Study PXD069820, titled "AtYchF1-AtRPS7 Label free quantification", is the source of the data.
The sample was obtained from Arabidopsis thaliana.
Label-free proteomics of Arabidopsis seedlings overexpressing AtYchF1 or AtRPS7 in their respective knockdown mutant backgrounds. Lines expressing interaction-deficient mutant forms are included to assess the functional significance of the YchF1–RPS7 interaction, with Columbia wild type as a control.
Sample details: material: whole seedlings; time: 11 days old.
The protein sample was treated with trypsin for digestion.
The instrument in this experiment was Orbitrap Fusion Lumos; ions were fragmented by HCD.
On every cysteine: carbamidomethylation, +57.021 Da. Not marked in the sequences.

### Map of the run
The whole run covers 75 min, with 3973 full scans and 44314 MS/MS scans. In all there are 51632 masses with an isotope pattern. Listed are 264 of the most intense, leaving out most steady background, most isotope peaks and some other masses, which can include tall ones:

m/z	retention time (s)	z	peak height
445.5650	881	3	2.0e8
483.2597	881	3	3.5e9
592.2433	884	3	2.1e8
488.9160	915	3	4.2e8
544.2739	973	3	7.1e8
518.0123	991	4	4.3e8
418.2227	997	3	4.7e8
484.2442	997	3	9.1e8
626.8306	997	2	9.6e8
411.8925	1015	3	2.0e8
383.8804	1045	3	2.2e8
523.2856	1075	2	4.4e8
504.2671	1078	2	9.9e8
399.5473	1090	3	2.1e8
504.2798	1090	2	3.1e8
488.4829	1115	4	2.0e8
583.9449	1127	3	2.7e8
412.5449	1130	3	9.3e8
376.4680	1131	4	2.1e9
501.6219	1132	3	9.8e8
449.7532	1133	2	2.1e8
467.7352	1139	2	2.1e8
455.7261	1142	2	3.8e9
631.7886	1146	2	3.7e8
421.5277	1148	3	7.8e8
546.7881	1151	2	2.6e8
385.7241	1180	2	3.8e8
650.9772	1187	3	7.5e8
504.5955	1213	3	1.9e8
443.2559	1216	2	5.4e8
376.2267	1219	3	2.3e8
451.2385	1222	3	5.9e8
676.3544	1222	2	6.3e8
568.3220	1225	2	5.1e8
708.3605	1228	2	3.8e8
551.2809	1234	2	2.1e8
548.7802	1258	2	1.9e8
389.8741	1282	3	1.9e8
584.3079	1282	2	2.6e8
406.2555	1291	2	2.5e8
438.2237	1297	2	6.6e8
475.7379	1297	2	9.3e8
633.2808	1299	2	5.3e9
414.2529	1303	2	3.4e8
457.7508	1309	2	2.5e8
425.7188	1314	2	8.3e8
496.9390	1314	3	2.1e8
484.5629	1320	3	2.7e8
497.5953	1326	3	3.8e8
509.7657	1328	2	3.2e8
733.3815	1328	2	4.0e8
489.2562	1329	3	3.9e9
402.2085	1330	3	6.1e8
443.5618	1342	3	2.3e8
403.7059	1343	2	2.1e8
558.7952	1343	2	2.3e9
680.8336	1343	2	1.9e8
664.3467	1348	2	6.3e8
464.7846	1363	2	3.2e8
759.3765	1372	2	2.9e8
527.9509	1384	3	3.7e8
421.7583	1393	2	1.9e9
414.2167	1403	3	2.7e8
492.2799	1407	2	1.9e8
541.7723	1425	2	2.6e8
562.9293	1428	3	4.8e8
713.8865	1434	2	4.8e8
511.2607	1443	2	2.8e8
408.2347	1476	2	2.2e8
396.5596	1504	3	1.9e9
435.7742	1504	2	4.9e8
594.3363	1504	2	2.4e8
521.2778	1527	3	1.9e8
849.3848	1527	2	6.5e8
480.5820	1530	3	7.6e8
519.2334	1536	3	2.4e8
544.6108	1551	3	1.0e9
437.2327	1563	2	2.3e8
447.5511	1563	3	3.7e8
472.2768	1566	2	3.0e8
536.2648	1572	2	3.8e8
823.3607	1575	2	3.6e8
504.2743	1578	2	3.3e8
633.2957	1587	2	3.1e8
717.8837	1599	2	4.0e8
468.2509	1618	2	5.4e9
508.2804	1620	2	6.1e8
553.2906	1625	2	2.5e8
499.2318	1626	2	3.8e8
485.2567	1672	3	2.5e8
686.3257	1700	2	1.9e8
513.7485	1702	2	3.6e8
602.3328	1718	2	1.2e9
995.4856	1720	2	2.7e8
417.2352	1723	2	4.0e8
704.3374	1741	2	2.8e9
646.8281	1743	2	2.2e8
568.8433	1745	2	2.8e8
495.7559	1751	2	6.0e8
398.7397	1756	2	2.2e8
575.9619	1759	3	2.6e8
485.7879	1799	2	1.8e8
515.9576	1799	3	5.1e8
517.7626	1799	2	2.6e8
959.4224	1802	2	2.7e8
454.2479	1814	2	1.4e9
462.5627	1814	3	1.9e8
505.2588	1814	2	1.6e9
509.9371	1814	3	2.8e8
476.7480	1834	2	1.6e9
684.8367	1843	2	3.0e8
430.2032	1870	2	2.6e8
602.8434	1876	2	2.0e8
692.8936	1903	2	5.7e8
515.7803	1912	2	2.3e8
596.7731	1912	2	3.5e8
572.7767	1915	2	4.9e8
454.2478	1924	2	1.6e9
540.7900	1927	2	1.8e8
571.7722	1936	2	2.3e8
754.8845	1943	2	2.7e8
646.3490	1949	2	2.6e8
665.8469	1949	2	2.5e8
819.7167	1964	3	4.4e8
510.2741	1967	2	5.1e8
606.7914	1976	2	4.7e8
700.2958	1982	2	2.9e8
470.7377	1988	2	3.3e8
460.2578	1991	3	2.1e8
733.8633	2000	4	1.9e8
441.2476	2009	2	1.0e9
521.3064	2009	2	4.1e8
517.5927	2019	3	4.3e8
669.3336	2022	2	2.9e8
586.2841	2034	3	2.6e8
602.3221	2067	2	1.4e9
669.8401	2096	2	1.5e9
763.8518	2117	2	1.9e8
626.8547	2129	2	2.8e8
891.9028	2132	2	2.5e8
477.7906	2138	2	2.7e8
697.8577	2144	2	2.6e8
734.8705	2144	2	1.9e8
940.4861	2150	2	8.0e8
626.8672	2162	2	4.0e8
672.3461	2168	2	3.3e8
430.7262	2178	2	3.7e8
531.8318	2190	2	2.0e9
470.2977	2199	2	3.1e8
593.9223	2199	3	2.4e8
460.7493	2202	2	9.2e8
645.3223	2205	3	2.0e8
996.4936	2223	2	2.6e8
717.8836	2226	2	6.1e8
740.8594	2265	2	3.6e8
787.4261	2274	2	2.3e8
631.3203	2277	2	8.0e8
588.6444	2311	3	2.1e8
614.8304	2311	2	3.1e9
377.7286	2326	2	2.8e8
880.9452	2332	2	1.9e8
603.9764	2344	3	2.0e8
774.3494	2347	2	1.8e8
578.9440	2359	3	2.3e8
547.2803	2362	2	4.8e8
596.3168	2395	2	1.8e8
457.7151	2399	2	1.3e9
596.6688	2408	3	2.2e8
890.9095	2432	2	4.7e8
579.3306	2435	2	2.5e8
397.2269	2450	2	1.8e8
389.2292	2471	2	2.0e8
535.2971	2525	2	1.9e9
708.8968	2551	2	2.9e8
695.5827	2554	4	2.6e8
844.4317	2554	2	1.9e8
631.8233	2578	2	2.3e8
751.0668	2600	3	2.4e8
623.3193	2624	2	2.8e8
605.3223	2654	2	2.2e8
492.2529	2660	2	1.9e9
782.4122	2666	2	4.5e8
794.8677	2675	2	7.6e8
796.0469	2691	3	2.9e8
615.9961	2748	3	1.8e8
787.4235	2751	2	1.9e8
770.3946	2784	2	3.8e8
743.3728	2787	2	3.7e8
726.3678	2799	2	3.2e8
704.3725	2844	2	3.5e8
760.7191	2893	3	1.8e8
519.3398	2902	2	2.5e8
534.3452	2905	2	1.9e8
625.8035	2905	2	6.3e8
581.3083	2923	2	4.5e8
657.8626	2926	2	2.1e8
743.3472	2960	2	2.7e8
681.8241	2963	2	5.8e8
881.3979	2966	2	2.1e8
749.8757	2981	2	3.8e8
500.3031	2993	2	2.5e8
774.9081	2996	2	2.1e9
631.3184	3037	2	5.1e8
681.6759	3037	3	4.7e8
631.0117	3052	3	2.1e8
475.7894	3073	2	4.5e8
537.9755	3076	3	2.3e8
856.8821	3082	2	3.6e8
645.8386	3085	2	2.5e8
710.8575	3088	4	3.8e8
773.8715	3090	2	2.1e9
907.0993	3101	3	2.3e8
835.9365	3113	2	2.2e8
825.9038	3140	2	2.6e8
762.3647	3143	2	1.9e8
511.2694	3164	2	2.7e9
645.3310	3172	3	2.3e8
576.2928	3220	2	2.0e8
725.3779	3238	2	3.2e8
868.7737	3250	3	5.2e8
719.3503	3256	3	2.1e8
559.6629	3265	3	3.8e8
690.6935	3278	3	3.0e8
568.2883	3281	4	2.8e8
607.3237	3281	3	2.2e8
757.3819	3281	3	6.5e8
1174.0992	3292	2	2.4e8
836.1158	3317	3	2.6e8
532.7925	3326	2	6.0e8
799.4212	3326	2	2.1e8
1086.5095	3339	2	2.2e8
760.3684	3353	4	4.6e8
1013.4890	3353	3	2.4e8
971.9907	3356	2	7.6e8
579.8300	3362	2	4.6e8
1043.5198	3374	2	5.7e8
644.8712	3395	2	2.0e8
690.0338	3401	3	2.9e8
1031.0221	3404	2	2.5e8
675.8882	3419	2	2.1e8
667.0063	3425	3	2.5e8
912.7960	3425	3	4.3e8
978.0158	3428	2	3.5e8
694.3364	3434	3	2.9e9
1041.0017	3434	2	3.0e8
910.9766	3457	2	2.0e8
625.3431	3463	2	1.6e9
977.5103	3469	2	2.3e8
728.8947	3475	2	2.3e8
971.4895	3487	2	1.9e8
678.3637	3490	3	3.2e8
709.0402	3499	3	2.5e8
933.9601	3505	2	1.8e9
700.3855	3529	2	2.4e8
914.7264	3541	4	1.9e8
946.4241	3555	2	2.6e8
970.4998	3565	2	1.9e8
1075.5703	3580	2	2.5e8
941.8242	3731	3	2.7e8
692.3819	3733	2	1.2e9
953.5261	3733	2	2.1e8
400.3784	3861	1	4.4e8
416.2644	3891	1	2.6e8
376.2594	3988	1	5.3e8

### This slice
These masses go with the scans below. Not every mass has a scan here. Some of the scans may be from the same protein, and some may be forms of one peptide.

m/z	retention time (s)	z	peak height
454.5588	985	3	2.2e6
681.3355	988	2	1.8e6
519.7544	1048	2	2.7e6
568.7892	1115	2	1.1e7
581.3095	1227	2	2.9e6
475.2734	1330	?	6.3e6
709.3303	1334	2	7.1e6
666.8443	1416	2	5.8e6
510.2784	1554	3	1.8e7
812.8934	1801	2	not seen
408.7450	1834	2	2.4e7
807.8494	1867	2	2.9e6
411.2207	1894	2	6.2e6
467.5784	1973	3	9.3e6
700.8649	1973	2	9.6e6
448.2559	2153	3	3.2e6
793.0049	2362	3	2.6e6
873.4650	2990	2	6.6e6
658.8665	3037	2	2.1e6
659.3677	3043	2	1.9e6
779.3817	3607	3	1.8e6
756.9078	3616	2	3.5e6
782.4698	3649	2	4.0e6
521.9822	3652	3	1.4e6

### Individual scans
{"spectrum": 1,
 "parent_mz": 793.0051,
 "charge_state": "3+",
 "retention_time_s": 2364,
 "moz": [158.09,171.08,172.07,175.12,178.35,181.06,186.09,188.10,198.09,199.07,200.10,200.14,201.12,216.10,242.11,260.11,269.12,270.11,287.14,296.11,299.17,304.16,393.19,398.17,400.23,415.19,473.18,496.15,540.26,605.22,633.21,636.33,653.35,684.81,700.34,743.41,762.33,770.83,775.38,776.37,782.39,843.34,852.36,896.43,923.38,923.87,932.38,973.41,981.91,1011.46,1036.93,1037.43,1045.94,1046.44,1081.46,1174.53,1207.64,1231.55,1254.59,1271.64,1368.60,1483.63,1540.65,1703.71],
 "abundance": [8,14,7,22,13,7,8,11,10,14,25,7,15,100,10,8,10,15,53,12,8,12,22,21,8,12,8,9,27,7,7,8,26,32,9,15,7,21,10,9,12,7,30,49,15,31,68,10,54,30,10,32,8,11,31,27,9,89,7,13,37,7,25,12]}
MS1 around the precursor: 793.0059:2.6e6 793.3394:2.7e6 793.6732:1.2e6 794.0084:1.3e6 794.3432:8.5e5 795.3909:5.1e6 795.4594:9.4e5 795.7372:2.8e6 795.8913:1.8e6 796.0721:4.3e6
What it could be:
- TNAQVCYGDHGYDNELFSMR, 0.99
Source protein: Uncharacterized protein (AXX17_At4g34080, A0A178UYH6)
Peak labels:
175.12: y1
393.19: y3
540.26: y4
653.35: y5
782.39: y6
896.43: y7
1011.46: y8
1174.53: y9
1231.55: y10
1368.60: y11
684.81: y11(2+)
1483.63: y12
1540.65: y13
770.83: y13(2+)
1703.71: y14
852.36: y14(2+)
932.38: y15(2+)
981.91: y16(2+)
1045.94: y17(2+)
1081.46: y18(2+)
216.10: b2
287.14: b3
415.19: b4
158.09: y1-17
636.33: y5-17
923.38: y15-18(2+)
923.87: y15-17(2+)
973.41: y16-17(2+)
1036.93: y17-18(2+)
1037.43: y17-17(2+)
198.09: b2-18
199.07: b2-17
269.12: b3-18
270.11: b3-17
398.17: b4-17
188.10: a2
186.09: int(NA)
200.10: int(AQ)
260.11: int(VC)
299.17: int(AQV)
473.18: int(YGDH)
496.15: int(CYGD)
1046.44: y17(2+) M+1

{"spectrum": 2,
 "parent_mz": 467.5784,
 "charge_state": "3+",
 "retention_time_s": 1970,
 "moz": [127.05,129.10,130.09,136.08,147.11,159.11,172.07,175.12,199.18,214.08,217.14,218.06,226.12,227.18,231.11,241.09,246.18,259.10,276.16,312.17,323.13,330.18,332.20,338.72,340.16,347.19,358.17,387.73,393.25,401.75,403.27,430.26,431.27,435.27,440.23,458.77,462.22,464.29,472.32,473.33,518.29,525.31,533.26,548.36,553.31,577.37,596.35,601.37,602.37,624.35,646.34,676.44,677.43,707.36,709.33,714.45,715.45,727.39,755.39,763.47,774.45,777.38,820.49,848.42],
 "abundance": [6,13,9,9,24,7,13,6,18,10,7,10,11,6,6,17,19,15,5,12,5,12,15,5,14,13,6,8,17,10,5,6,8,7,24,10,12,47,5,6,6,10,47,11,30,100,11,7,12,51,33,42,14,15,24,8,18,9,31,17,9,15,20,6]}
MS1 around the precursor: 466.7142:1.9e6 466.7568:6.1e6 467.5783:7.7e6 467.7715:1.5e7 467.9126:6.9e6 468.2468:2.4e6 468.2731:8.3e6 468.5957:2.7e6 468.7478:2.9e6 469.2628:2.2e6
What it could be:
- DRPAIAMIADAEK, 0.99
Source protein: Bifunctional L-3-cyanoalanine synthase/cysteine synthase C1, mitochondrial (CYSC1, Q9S757)
Peak labels:
147.11: y1
276.16: y2
347.19: y3
462.22: y4
533.26: y5
646.34: y6
777.38: y7
848.42: y8
440.23: b4
553.31: b5
624.35: b6
755.39: b7
129.10: y1-18
130.09: y1-17
525.31: a5
596.35: a6
727.39: a7
Likely also present: GGGSVIAFVK [z=2] - b3 172.07, y2 246.18, b4 259.10, b5 358.17, y3 393.25, y4 464.29, y5 577.37, y6 676.44, y7 763.47, y8 820.49

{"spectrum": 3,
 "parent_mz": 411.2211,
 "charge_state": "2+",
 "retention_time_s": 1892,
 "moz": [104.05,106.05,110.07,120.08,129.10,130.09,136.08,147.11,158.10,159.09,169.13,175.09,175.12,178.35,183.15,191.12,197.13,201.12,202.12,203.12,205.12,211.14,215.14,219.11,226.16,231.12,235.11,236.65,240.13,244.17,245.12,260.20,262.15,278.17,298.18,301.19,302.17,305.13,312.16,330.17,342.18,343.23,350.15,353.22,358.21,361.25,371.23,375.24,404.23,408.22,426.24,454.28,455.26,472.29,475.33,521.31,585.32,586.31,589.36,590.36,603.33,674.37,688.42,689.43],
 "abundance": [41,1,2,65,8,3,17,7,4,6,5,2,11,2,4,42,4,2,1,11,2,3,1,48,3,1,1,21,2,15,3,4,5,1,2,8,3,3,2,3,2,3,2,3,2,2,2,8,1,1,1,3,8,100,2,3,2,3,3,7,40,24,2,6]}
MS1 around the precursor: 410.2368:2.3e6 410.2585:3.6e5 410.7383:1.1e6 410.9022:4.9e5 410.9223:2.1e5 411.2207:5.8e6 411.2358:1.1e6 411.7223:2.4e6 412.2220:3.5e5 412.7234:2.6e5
What it could be:
- FAMPLSR, 0.99
Source protein: ATP-dependent Clp protease proteolytic subunit-related protein 2, chloroplastic (CLPR2, Q9XJ36)
Peak labels:
175.12: y1
262.15: y2
375.24: y3
472.29: y4
236.65: y4(2+)
603.33: y5
302.17: y5(2+)
674.37: y6
219.11: b2
350.15: b3
245.12: y2-17
358.21: y3-17
454.28: y4-18
455.26: y4-17
585.32: y5-18
586.31: y5-17
191.12: a2
183.15: int(PL-28)
201.12: int(LS)
211.14: int(PL)
298.18: int(PLS)
342.18: int(MPL)
104.05: Imm-M
120.08: Imm-F

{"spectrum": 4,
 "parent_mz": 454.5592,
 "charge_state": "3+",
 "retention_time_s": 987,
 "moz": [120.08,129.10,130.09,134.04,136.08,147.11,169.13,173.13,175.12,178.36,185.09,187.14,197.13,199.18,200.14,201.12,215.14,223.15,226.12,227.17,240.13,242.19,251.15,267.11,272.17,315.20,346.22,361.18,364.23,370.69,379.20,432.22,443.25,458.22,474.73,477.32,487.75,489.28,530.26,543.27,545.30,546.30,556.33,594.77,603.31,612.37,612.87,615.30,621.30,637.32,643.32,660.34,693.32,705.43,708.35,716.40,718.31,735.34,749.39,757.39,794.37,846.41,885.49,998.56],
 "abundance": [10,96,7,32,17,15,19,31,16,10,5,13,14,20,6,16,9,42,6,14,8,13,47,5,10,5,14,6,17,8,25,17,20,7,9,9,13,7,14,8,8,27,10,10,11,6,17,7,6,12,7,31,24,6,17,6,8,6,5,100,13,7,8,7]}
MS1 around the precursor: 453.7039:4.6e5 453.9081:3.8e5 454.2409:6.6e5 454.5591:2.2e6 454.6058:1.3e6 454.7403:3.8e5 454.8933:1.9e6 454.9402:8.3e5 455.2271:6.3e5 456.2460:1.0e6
What it could be:
- KEAEEMKPVSVD, 0.90
Source protein: Bifunctional L-3-cyanoalanine synthase/cysteine synthase C1, mitochondrial (CYSC1, Q9S757)
Peak labels:
134.04: y1
458.22: b4
718.31: b6
846.41: b7
757.39: y7-18
379.20: y7-18(2+)
240.13: b2-18
Likely also present: HLILKPNGSNLR [z=3] - y1 175.12, b2 251.15, b3 364.23, b4 477.32, y5 546.30, y6 660.34, y8 885.49

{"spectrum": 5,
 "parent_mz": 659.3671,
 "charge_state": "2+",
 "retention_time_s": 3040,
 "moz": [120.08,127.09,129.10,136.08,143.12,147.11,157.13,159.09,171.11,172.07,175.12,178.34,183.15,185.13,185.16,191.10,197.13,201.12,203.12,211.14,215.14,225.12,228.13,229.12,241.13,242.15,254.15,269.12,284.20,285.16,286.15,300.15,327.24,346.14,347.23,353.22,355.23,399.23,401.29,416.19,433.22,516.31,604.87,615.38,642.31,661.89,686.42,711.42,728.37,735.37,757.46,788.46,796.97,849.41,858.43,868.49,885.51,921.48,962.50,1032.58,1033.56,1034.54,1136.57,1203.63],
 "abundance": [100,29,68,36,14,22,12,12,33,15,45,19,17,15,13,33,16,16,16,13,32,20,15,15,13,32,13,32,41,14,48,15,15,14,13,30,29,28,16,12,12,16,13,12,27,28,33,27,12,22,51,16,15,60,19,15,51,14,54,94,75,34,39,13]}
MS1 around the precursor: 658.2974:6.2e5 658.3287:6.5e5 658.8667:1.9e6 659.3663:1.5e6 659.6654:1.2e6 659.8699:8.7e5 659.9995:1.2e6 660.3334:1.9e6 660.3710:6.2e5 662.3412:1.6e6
What it could be:
- LGLALNCDLSLK isolated at M+1, 0.99
Source protein: Glutamyl-tRNA(Gln) amidotransferase subunit B, chloroplastic/mitochondrial (GATB, Q9FV81)
Peak labels:
147.11: y1
347.23: y3
735.37: y6
849.41: y7
962.50: y8
1203.63: y11
171.11: b2
284.20: b3
355.23: b4
129.10: y1-18
143.12: a2
327.24: a4

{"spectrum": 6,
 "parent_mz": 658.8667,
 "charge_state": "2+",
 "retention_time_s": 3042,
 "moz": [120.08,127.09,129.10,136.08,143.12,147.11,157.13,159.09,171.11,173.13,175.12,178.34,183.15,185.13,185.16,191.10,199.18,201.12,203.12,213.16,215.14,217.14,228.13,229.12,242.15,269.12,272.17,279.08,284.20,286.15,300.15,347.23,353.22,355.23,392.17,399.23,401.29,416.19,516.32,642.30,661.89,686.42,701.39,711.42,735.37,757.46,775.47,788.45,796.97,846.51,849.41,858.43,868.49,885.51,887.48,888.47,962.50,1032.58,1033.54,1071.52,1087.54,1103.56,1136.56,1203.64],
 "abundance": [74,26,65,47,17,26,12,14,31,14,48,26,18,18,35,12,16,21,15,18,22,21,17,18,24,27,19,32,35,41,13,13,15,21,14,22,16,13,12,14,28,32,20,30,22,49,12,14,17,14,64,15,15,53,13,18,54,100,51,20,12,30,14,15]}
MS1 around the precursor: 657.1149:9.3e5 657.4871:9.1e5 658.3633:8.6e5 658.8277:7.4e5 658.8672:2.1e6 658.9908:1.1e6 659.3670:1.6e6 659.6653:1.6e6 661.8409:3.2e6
What it could be:
- LGLALNCDLSLK, 0.99
Source protein: Glutamyl-tRNA(Gln) amidotransferase subunit B, chloroplastic/mitochondrial (GATB, Q9FV81)
Peak labels:
147.11: y1
347.23: y3
735.37: y6
849.41: y7
962.50: y8
1033.54: y9
1203.64: y11
171.11: b2
284.20: b3
355.23: b4
129.10: y1-18
143.12: a2
242.15: int(GLA)

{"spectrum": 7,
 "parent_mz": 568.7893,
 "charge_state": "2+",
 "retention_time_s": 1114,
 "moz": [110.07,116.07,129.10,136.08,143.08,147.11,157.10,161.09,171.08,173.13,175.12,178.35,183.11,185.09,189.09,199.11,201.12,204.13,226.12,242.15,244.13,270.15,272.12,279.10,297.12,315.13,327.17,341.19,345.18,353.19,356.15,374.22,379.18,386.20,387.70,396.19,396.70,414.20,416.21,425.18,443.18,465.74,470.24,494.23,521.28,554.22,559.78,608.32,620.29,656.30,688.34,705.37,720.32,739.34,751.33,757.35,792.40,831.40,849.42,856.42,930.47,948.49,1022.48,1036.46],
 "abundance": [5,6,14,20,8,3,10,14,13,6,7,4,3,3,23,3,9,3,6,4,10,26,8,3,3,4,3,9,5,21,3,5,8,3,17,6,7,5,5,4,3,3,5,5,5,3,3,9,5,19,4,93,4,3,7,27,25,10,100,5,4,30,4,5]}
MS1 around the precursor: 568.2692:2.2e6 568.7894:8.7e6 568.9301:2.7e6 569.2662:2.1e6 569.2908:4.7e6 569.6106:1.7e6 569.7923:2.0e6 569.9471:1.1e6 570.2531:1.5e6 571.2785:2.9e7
What it could be:
- STVGSPSFAQR, 0.99
Source protein: Bifunctional L-3-cyanoalanine synthase/cysteine synthase C1, mitochondrial (CYSC1, Q9S757)
Peak labels:
175.12: y1
374.22: y3
521.28: y4
608.32: y5
705.37: y6
353.19: y6(2+)
792.40: y7
396.70: y7(2+)
849.42: y8
948.49: y9
189.09: b2
345.18: b4
688.34: y6-17
387.70: y7-18(2+)
831.40: y8-18
416.21: y8-18(2+)
930.47: y9-18
465.74: y9-18(2+)
171.08: b2-18
270.15: b3-18
327.17: b4-18
414.20: b5-18
161.09: a2
559.78: p-18(2+)
129.10: int(VG-28)
157.10: int(VG)
173.13: int(TV-28)
183.11: int(TV-18)
185.09: int(SP)
201.12: int(TV)
226.12: int(VGS-18)
244.13: int(VGS)
272.12: int(SPS)

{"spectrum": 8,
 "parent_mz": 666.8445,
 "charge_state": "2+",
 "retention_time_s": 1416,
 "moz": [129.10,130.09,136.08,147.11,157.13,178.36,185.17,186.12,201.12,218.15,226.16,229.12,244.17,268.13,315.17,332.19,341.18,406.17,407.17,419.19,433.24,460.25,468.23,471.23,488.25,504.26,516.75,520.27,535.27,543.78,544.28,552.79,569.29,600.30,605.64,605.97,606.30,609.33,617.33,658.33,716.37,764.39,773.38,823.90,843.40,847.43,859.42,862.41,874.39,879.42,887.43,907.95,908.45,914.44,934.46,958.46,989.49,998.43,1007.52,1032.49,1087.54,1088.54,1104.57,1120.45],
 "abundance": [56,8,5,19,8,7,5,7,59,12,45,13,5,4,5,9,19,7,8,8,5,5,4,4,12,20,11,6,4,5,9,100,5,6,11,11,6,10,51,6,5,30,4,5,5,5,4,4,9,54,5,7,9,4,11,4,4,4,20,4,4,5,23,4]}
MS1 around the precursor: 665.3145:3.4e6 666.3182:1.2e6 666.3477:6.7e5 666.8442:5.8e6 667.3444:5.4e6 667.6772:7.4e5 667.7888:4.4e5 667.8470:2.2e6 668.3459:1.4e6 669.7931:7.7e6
What it could be:
- DLPKDFPSTNAK, 0.99
Source protein: Bifunctional L-3-cyanoalanine synthase/cysteine synthase C1, mitochondrial (CYSC1, Q9S757)
Peak labels:
147.11: y1
218.15: y2
332.19: y3
433.24: y4
520.27: y5
617.33: y6
764.39: y7
879.42: y8
1007.52: y9
504.26: y9(2+)
1104.57: y10
552.79: y10(2+)
609.33: y11(2+)
229.12: b2
569.29: b5
716.37: b6
129.10: y1-18
130.09: y1-17
315.17: y3-17
600.30: y6-17
1087.54: y10-17
543.78: y10-18(2+)
544.28: y10-17(2+)
201.12: a2
658.33: p-17(2+)
226.16: int(PK)
341.18: int(PKD)
488.25: int(PKDF)
1088.54: y10-17 M+1

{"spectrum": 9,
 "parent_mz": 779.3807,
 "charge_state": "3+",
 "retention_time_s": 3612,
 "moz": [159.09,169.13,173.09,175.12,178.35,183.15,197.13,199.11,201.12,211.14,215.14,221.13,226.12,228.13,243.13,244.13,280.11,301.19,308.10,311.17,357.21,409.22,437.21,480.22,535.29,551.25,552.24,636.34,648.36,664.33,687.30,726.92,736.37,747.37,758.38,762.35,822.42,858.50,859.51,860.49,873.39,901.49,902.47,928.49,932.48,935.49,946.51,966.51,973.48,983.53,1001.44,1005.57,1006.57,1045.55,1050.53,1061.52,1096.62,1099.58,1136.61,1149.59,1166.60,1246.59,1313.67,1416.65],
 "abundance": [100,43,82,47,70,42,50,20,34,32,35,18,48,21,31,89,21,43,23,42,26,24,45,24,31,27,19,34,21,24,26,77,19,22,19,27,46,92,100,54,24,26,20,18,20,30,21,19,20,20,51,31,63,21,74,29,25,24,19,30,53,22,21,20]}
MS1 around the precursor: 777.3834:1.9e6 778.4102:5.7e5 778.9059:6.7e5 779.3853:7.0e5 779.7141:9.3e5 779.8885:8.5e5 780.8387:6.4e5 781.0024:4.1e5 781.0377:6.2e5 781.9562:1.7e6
What it could be:
- NREEGTWQWVDIWNALYR, 0.99
Source protein: ATP-dependent Clp protease proteolytic subunit-related protein 2, chloroplastic (CLPR2, Q9XJ36)
Peak labels:
175.12: y1
636.34: y5
822.42: y6
935.49: y7
1050.53: y8
1149.59: y9
687.30: b6
873.39: b7
1001.44: b8
159.09: Imm-W
Likely also present: TAAFCFPIISGIMK [z=2] - b2 173.09, b3 244.13, y5 535.29, y6 648.36, y8 858.50, y9 1005.57

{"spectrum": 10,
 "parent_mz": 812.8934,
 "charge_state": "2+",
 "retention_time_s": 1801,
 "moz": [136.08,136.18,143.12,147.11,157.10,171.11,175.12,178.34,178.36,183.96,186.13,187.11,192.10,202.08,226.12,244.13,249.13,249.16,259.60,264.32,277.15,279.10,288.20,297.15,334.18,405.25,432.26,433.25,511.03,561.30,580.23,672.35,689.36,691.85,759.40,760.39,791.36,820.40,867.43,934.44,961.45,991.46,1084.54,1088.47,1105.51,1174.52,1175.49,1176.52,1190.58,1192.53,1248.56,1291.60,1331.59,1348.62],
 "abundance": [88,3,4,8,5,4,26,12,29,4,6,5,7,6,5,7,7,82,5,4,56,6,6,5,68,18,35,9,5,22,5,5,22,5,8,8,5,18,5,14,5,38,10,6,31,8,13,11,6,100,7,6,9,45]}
What it could be:
- YLGVSNGNMQEGSLR, 0.99
Source protein: Glutamyl-tRNA(Gln) amidotransferase subunit B, chloroplastic/mitochondrial (GATB, Q9FV81)
Peak labels:
175.12: y1
288.20: y2
432.26: y4
561.30: y5
689.36: y6
820.40: y7
934.44: y8
991.46: y9
1105.51: y10
1192.53: y11
1291.60: y12
1348.62: y13
277.15: b2
334.18: b3
1088.47: y10-17
1174.52: y11-18
1331.59: y13-17
249.16: a2
143.12: int(LG-28)
157.10: int(GV)
171.11: int(LG)
187.11: int(VS)
202.08: int(SN)
226.12: int(GVS-18)
244.13: int(GVS)
136.08: Imm-Y

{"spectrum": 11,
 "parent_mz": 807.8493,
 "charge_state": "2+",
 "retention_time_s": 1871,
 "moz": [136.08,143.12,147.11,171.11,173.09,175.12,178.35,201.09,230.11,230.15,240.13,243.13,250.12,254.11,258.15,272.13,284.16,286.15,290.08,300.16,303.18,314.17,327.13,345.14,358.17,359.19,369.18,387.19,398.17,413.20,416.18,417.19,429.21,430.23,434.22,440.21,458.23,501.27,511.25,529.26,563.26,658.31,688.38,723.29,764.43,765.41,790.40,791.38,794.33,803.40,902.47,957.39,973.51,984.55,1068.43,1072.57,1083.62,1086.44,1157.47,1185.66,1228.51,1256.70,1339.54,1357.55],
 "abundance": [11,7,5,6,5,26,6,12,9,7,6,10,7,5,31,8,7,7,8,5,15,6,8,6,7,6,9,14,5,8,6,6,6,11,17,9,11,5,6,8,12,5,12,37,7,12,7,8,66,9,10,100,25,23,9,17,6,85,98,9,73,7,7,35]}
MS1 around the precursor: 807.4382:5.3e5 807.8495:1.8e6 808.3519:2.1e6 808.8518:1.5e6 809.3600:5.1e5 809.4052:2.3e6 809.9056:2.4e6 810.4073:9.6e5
What it could be:
- SGIEAAEYACEMQR, 0.99
Source protein: Glutamyl-tRNA(Gln) amidotransferase subunit B, chloroplastic/mitochondrial (GATB, Q9FV81)
Peak labels:
175.12: y1
303.18: y2
434.22: y3
563.26: y4
723.29: y5
794.33: y6
957.39: y7
1086.44: y8
1157.47: y9
1228.51: y10
1357.55: y11
258.15: b3
387.19: b4
458.23: b5
529.26: b6
658.31: b7
286.15: y2-17
1068.43: y8-18
1339.54: y11-18
240.13: b3-18
369.18: b4-18
440.21: b5-18
511.25: b6-18
230.15: a3
359.19: a4
430.23: a5
501.27: a6
143.12: int(GI-28)
171.11: int(GI)
173.09: int(EA-28)
201.09: int(EA)
243.13: int(IE)
254.11: int(EAA-18)
272.13: int(EAA)
290.08: int(CE)
300.16: int(GIE)
314.17: int(IEA)
136.08: Imm-Y

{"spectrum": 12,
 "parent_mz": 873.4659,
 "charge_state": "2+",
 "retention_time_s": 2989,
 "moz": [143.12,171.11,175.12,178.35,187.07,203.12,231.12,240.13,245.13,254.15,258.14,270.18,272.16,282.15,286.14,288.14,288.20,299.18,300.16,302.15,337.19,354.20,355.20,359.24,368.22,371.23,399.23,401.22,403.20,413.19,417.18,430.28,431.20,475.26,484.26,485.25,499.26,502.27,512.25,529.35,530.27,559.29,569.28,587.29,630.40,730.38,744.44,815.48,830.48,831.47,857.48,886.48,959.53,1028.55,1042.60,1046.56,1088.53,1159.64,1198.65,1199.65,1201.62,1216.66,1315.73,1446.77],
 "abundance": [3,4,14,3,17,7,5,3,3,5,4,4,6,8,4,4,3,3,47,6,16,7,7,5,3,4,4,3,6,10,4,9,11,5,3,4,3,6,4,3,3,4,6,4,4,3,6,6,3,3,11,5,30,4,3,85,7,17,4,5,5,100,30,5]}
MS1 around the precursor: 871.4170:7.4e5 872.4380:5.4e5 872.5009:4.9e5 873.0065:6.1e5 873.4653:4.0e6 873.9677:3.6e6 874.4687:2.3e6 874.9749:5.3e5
What it could be:
- EGLMVGISSGANTVAAIR, 0.99
Source protein: Bifunctional L-3-cyanoalanine synthase/cysteine synthase C1, mitochondrial (CYSC1, Q9S757)
Peak labels:
175.12: y1
288.20: y2
359.24: y3
430.28: y4
529.35: y5
630.40: y6
744.44: y7
815.48: y8
959.53: y10
1046.56: y11
1159.64: y12
1216.66: y13
1315.73: y14
1446.77: y15
187.07: b2
300.16: b3
431.20: b4
530.27: b5
587.29: b6
1028.55: y11-18
1198.65: y13-18
1199.65: y13-17
282.15: b3-18
413.19: b4-18
512.25: b5-18
569.28: b6-18
272.16: a3
403.20: a4
502.27: a5
559.29: a6
143.12: int(GL-28)
171.11: int(GL)
203.12: int(MV-28)
231.12: int(MV)
240.13: int(GIS-18)
245.13: int(LM)
258.14: int(GIS)
270.18: int(VGI)
288.14: int(MVG)
302.15: int(GLM)
401.22: int(GLMV)

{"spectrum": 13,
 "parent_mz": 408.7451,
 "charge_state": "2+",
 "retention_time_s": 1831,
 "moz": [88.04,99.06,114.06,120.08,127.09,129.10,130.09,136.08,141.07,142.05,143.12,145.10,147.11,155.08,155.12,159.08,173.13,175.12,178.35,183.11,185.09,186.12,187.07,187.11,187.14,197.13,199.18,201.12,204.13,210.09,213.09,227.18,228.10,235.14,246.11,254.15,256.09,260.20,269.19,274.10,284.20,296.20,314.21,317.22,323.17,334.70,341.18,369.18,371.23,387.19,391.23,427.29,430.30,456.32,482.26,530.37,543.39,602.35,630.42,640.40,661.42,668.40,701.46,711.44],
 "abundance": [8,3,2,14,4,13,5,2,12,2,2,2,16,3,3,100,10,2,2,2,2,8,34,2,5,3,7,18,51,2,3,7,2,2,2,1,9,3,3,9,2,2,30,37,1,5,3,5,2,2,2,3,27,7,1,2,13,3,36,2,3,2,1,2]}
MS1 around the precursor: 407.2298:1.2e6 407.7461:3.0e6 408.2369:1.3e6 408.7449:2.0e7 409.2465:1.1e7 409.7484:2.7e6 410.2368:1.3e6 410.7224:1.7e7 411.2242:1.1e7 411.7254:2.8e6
What it could be:
- DASLLIGK, 0.99
Source protein: Bifunctional L-3-cyanoalanine synthase/cysteine synthase C1, mitochondrial (CYSC1, Q9S757)
Peak labels:
147.11: y1
204.13: y2
317.22: y3
430.30: y4
543.39: y5
630.42: y6
701.46: y7
187.07: b2
274.10: b3
387.19: b4
129.10: y1-18
130.09: y1-17
186.12: y2-18
187.11: y2-17
256.09: b3-18
369.18: b4-18
482.26: b5-18
88.04: a1
159.08: a2
246.11: a3
173.13: int(SL-28)
183.11: int(SL-18)
199.18: int(LL-28)
201.12: int(SL)
227.18: int(LL)
284.20: int(LIG)
296.20: int(SLL-18)
314.21: int(SLL)
427.29: int(SLLI)

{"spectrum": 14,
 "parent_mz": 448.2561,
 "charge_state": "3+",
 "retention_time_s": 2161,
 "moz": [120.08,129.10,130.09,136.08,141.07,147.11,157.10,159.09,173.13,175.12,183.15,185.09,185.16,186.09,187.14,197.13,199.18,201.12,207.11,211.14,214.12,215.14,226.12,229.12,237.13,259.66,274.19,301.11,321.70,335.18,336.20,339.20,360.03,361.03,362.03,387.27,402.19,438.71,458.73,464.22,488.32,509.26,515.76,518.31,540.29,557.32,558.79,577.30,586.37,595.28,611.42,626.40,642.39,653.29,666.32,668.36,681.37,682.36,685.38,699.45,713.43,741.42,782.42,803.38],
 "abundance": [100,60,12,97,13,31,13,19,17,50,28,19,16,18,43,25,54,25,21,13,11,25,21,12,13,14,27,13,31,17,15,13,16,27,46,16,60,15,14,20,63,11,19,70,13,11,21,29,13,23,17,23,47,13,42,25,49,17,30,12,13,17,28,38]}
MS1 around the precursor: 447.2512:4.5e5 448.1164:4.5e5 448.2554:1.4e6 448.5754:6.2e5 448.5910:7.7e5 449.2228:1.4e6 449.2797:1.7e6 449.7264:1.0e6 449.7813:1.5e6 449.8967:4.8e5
What it could be:
- LIVTIHASFGER, 0.99
Source protein: Bifunctional L-3-cyanoalanine synthase/cysteine synthase C1, mitochondrial (CYSC1, Q9S757)
Peak labels:
175.12: y1
595.28: y5
666.32: y6
803.38: y7
402.19: y7(2+)
458.73: y8(2+)
509.26: y9(2+)
558.79: y10(2+)
199.18: a2
120.08: Imm-F

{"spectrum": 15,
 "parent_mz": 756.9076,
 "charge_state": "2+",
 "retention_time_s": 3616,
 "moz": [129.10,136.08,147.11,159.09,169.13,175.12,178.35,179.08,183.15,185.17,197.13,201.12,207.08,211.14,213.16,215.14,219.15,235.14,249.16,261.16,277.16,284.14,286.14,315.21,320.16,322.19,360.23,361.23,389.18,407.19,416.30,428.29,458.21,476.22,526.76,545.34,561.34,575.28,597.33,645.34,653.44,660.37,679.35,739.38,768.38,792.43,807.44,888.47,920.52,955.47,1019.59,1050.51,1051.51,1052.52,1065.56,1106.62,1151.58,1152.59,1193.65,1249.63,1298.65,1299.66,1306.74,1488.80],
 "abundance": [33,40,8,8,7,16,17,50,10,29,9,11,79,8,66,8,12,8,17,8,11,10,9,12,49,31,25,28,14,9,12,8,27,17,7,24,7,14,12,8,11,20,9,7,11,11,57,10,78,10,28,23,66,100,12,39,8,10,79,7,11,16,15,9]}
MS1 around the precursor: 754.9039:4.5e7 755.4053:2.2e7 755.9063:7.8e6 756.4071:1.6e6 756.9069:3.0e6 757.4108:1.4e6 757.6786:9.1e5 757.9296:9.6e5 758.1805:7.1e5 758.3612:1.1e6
What it could be:
- [Carbamyl]-YLSSVLFDELRK, 0.85
Source protein: Bifunctional L-3-cyanoalanine synthase/cysteine synthase C1, mitochondrial (CYSC1, Q9S757)
Peak labels:
147.11: y1
416.30: y3
545.34: y4
660.37: y5
807.44: y6
920.52: y7
1019.59: y8
1106.62: y9
1193.65: y10
597.33: y10(2+)
1306.74: y11
207.08: b1
320.16: b2
407.19: b3
129.10: y1-18
389.18: b3-18
476.22: b4-18
575.28: b5-18
179.08: a1
185.17: int(VL-28)
201.12: int(LS)
213.16: int(VL)
261.16: int(LF)
360.23: int(VLF)
136.08: Imm-Y

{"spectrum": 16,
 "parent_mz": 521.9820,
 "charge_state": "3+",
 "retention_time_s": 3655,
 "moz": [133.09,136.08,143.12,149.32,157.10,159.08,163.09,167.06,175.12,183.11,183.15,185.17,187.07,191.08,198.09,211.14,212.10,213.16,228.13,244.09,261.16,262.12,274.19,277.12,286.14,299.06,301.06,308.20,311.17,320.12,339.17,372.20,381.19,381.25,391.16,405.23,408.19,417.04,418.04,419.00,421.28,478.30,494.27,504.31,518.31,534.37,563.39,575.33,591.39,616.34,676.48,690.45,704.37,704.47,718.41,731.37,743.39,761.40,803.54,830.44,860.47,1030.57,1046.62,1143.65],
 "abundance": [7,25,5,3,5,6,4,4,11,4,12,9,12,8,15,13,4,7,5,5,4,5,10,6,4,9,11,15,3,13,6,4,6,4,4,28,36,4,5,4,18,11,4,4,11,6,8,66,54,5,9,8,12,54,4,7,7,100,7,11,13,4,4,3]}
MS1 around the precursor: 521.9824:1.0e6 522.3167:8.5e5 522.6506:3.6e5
What it could be:
- IPPIIGIVGEGLMVR, 0.99
Source protein: Uncharacterized protein (AXX17_At4g34080, A0A178UYH6)
Peak labels:
175.12: y1
274.19: y2
405.23: y3
518.31: y4
575.33: y5
761.40: y7
860.47: y8
1030.57: y10
1143.65: y11
211.14: b2
308.20: b3
421.28: b4
534.37: b5
591.39: b6
704.47: b7
803.54: b8
1046.62: b11
743.39: y7-18
372.20: y7-18(2+)
183.15: a2
563.39: a6
676.48: a7
157.10: int(VG)
159.08: int(GE-28)
185.17: int(IV-28)
187.07: int(GE)
213.16: int(IV)
244.09: int(GEG)
286.14: int(VGE)
381.25: int(PIIG)
478.30: int(PPIIG)

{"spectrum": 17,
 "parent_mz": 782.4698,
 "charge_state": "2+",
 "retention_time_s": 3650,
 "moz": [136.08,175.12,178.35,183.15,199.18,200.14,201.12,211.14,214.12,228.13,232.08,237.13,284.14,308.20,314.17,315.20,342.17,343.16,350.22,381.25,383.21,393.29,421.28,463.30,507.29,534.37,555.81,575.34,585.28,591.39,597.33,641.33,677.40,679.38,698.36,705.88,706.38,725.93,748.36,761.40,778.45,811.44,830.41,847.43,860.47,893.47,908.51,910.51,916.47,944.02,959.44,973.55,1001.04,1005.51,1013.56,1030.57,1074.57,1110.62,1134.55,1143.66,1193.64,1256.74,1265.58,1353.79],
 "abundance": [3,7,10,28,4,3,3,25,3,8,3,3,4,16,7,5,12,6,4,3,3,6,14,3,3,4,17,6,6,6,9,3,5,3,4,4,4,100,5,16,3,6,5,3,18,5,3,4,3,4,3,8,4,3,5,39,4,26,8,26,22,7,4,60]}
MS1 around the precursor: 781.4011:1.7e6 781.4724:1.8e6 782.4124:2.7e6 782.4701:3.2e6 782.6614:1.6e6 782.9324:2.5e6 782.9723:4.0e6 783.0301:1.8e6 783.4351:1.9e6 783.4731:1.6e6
Same neutral mass as scan 16, in a different charge state and at about the same time. The peaks in common include scan 16's b5, b6, y1, y5, y7, y8, y10 and y11.
What it could be:
- IPPIIGIVGEGLMVR, 0.99
Source protein: Uncharacterized protein (AXX17_At4g34080, A0A178UYH6)
Peak labels:
175.12: y1
575.34: y5
761.40: y7
860.47: y8
973.55: y9
1030.57: y10
1143.66: y11
1256.74: y12
1353.79: y13
677.40: y13(2+)
725.93: y14(2+)
211.14: b2
308.20: b3
421.28: b4
534.37: b5
591.39: b6
183.15: a2
393.29: a4
343.16: int(VGEG)
381.25: int(PIIG)
Likely also present: KGGAFTGEVSAEMLVNLDIPWVILGHSER [z=4] - y5 585.28, y6 698.36, b8 748.36, y7 811.44, b9 847.43, y8 910.51, b11 1005.51, b12 1134.55, y10 1193.64, b13 1265.58

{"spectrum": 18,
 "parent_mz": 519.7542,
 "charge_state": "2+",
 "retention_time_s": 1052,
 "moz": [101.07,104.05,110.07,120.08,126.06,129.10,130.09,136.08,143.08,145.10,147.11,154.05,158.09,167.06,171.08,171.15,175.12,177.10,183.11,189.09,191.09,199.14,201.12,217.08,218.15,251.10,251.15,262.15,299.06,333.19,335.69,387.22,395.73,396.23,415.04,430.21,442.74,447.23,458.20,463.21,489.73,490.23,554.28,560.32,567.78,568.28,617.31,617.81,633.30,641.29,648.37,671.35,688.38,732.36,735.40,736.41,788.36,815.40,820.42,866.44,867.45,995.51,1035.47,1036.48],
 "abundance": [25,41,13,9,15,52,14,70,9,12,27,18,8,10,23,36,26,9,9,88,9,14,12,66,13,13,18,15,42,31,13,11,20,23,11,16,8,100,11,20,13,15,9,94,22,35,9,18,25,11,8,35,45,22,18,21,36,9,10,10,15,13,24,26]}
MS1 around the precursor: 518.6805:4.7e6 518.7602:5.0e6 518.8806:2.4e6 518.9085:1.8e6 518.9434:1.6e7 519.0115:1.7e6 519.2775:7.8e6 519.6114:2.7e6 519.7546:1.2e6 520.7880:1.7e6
What it could be:
- LHFSESYR, 0.90
Source protein: Uncharacterized protein (AXX17_At4g34080, A0A178UYH6)
Peak labels:
175.12: y1
641.29: y5
788.36: y6
463.21: y7(2+)
251.15: b2
158.09: y1-17
110.07: Imm-H
120.08: Imm-F
136.08: Imm-Y
Likely also present: KKIDYSMQLNASR [z=3] - y2 262.15, y3 333.19, y4 447.23, y5 560.32, y6 688.38, b6 735.40, b7 866.44

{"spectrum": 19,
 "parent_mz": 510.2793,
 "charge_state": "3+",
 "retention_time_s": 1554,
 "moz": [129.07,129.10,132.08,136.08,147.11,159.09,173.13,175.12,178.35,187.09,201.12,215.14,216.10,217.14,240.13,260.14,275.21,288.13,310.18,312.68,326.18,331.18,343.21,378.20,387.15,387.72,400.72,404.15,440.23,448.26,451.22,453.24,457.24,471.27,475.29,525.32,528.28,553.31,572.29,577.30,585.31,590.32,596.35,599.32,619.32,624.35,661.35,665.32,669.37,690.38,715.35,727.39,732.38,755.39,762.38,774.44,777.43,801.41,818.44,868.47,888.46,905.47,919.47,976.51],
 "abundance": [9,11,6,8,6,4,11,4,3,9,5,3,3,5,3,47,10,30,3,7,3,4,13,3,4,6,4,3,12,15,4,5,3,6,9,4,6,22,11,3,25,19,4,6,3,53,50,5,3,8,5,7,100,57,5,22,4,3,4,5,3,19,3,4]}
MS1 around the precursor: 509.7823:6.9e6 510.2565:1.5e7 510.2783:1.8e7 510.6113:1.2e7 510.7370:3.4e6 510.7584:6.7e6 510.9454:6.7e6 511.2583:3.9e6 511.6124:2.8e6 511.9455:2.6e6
Relative to scan 2, the neutral mass is about 128.10 Da heavier. Shared peaks include that scan's b4, b5, b6, b7 and y1. Shifted by that mass: scan 2's y3 to 475.29 (y4 here), y4 to 590.32 (y5 here), y5 to 661.35 (y6 here), y6 to 774.44 (y7 here), y7 to 905.47 (y8 here).
What it could be:
- DRPAIAMIADAEKK, 0.99
Source protein: Bifunctional L-3-cyanoalanine synthase/cysteine synthase C1, mitochondrial (CYSC1, Q9S757)
Peak labels:
147.11: y1
275.21: y2
475.29: y4
590.32: y5
661.35: y6
331.18: y6(2+)
774.44: y7
387.72: y7(2+)
905.47: y8
453.24: y8(2+)
976.51: y9
440.23: b4
553.31: b5
624.35: b6
312.68: b6(2+)
755.39: b7
378.20: b7(2+)
868.47: b8
129.10: y1-18
525.32: a5
596.35: a6
727.39: a7
387.15: int(ADAE)
Likely also present: ISQLEPGFK [z=2] - b2 201.12, y4 448.26, y5 577.30, y6 690.38, y7 818.44

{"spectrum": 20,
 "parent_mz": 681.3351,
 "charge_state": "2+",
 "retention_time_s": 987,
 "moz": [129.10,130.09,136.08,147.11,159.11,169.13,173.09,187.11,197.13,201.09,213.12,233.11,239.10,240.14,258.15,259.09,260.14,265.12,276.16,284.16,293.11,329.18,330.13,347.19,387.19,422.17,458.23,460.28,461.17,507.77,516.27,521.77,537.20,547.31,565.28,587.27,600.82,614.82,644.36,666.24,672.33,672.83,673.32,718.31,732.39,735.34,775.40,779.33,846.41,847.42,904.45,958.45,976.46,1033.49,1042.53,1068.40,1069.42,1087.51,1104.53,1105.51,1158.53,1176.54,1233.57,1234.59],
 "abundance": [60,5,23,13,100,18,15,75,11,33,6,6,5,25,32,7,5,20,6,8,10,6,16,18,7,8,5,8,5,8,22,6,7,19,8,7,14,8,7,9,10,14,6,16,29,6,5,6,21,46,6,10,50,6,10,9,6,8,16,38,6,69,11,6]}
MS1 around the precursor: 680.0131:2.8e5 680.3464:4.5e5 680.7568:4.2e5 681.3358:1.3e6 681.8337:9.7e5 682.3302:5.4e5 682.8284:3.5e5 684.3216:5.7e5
Same neutral mass as scan 4, in a different charge state and at about the same time. Shared peaks include that scan's b4, b6 and b7.
What it could be:
- KEAEEMKPVSVD, 0.99
Source protein: Bifunctional L-3-cyanoalanine synthase/cysteine synthase C1, mitochondrial (CYSC1, Q9S757)
Peak labels:
233.11: y2
516.27: y5
644.36: y6
775.40: y7
904.45: y8
1033.49: y9
1104.53: y10
1233.57: y11
258.15: b2
329.18: b3
458.23: b4
587.27: b5
718.31: b6
846.41: b7
1042.53: b9
521.77: b9(2+)
565.28: b10(2+)
614.82: b11(2+)
1087.51: y10-17
240.14: b2-18
672.33: p-18(2+)
672.83: p-17(2+)
284.16: int(PVS)
330.13: int(EAE)
461.17: int(AEEM)

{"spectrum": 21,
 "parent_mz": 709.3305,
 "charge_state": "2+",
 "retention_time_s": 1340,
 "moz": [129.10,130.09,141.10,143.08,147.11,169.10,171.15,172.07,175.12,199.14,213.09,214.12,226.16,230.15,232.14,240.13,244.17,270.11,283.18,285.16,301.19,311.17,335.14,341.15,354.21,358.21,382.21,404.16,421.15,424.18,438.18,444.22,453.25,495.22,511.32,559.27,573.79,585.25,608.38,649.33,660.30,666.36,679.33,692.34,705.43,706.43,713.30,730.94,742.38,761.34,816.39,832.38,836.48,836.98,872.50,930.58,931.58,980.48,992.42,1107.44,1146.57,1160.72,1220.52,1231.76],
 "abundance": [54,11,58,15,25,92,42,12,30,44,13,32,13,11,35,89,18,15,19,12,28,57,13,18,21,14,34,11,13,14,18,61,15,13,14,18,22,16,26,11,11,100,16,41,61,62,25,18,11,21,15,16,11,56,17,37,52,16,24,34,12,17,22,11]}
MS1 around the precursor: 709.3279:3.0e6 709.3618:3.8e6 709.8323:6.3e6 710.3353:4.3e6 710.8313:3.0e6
What it could be:
- [Carbamyl]-QEHFQPTCSIK, 0.40
Source protein: Bifunctional L-3-cyanoalanine synthase/cysteine synthase C1, mitochondrial (CYSC1, Q9S757), if the peptide is right
Peak labels:
147.11: y1
980.48: y8
559.27: y9(2+)
172.07: b1
438.18: b3
585.25: b4
713.30: b5
129.10: y1-18
130.09: y1-17
816.39: y7-17
421.15: b3-17

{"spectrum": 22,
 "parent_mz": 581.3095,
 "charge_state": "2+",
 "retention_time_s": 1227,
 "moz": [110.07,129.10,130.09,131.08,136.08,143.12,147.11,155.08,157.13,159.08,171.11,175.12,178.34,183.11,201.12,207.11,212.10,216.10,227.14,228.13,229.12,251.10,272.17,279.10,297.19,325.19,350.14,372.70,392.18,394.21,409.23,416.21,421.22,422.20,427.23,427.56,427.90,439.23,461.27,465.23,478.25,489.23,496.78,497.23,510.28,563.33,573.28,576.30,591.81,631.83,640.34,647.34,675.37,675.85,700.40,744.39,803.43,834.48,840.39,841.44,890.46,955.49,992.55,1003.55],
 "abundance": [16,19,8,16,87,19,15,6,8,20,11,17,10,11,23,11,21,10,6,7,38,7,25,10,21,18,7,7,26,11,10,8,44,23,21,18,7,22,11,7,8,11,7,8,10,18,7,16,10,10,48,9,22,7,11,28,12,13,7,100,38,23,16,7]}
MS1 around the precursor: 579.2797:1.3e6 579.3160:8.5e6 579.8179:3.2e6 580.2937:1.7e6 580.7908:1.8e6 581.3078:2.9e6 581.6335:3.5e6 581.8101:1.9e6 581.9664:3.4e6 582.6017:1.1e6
What it could be:
- SALSQVDSQVK, 0.90
Source protein: External alternative NAD(P)H-ubiquinone oxidoreductase B2, mitochondrial (NDB2, Q94BV7)
Peak labels:
147.11: y1
461.27: y4
576.30: y5
675.37: y6
803.43: y7
890.46: y8
1003.55: y9
159.08: b2
129.10: y1-18
130.09: y1-17
131.08: a2

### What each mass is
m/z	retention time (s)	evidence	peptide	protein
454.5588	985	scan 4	KEAEEMKPVSVD	CYSC1
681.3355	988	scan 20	KEAEEMKPVSVD	CYSC1
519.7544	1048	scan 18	LHFSESYR	Uncharacterized protein (A0A178UYH6)
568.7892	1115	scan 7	STVGSPSFAQR	CYSC1
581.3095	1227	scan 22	SALSQVDSQVK	NDB2
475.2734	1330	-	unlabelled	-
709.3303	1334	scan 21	[Carbamyl]-QEHFQPTCSIK (only a guess)	CYSC1, if the peptide is right
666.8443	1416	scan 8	DLPKDFPSTNAK	CYSC1
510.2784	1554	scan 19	DRPAIAMIADAEKK	CYSC1
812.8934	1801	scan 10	YLGVSNGNMQEGSLR	GATB
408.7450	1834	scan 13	DASLLIGK	CYSC1
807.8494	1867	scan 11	SGIEAAEYACEMQR	GATB
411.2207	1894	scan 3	FAMPLSR	CLPR2
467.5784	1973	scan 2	DRPAIAMIADAEK	CYSC1
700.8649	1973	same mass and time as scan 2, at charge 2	DRPAIAMIADAEK	CYSC1
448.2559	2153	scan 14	LIVTIHASFGER	CYSC1
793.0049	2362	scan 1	TNAQVCYGDHGYDNELFSMR	Uncharacterized protein (A0A178UYH6)
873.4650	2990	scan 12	EGLMVGISSGANTVAAIR	CYSC1
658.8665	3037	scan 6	LGLALNCDLSLK	GATB
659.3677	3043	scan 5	LGLALNCDLSLK isolated at M+1	GATB
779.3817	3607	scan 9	NREEGTWQWVDIWNALYR	CLPR2
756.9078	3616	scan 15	[Carbamyl]-YLSSVLFDELRK	CYSC1
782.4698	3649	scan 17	IPPIIGIVGEGLMVR	Uncharacterized protein (A0A178UYH6)
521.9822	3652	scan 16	IPPIIGIVGEGLMVR	Uncharacterized protein (A0A178UYH6)

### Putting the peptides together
- Scans 1, 16, 17 and 18: 3 peptides of Uncharacterized protein (AXX17_At4g34080, A0A178UYH6). These scans cover residues 356-378 and 382-401 of its 461 residues.
- Scans 2, 4, 7, 8, 12, 13, 14, 15, 19 and 20: 9 peptides of Bifunctional L-3-cyanoalanine synthase/cysteine synthase C1, mitochondrial (CYSC1, Q9S757). These scans cover residues 26-36, 39-50, 52-59, 91-104, 306-323 and 334-368 of its 368 residues. Scan 21 may belong here too.
- Scans 3 and 9: 2 peptides of ATP-dependent Clp protease proteolytic subunit-related protein 2, chloroplastic (CLPR2, Q9XJ36). These scans cover residues 79-96 and 183-189 of its 279 residues.
- Scans 5, 6, 10 and 11: 3 peptides of Glutamyl-tRNA(Gln) amidotransferase subunit B, chloroplastic/mitochondrial (GATB, Q9FV81). These scans cover residues 129-140, 232-245 and 249-263 of its 550 residues.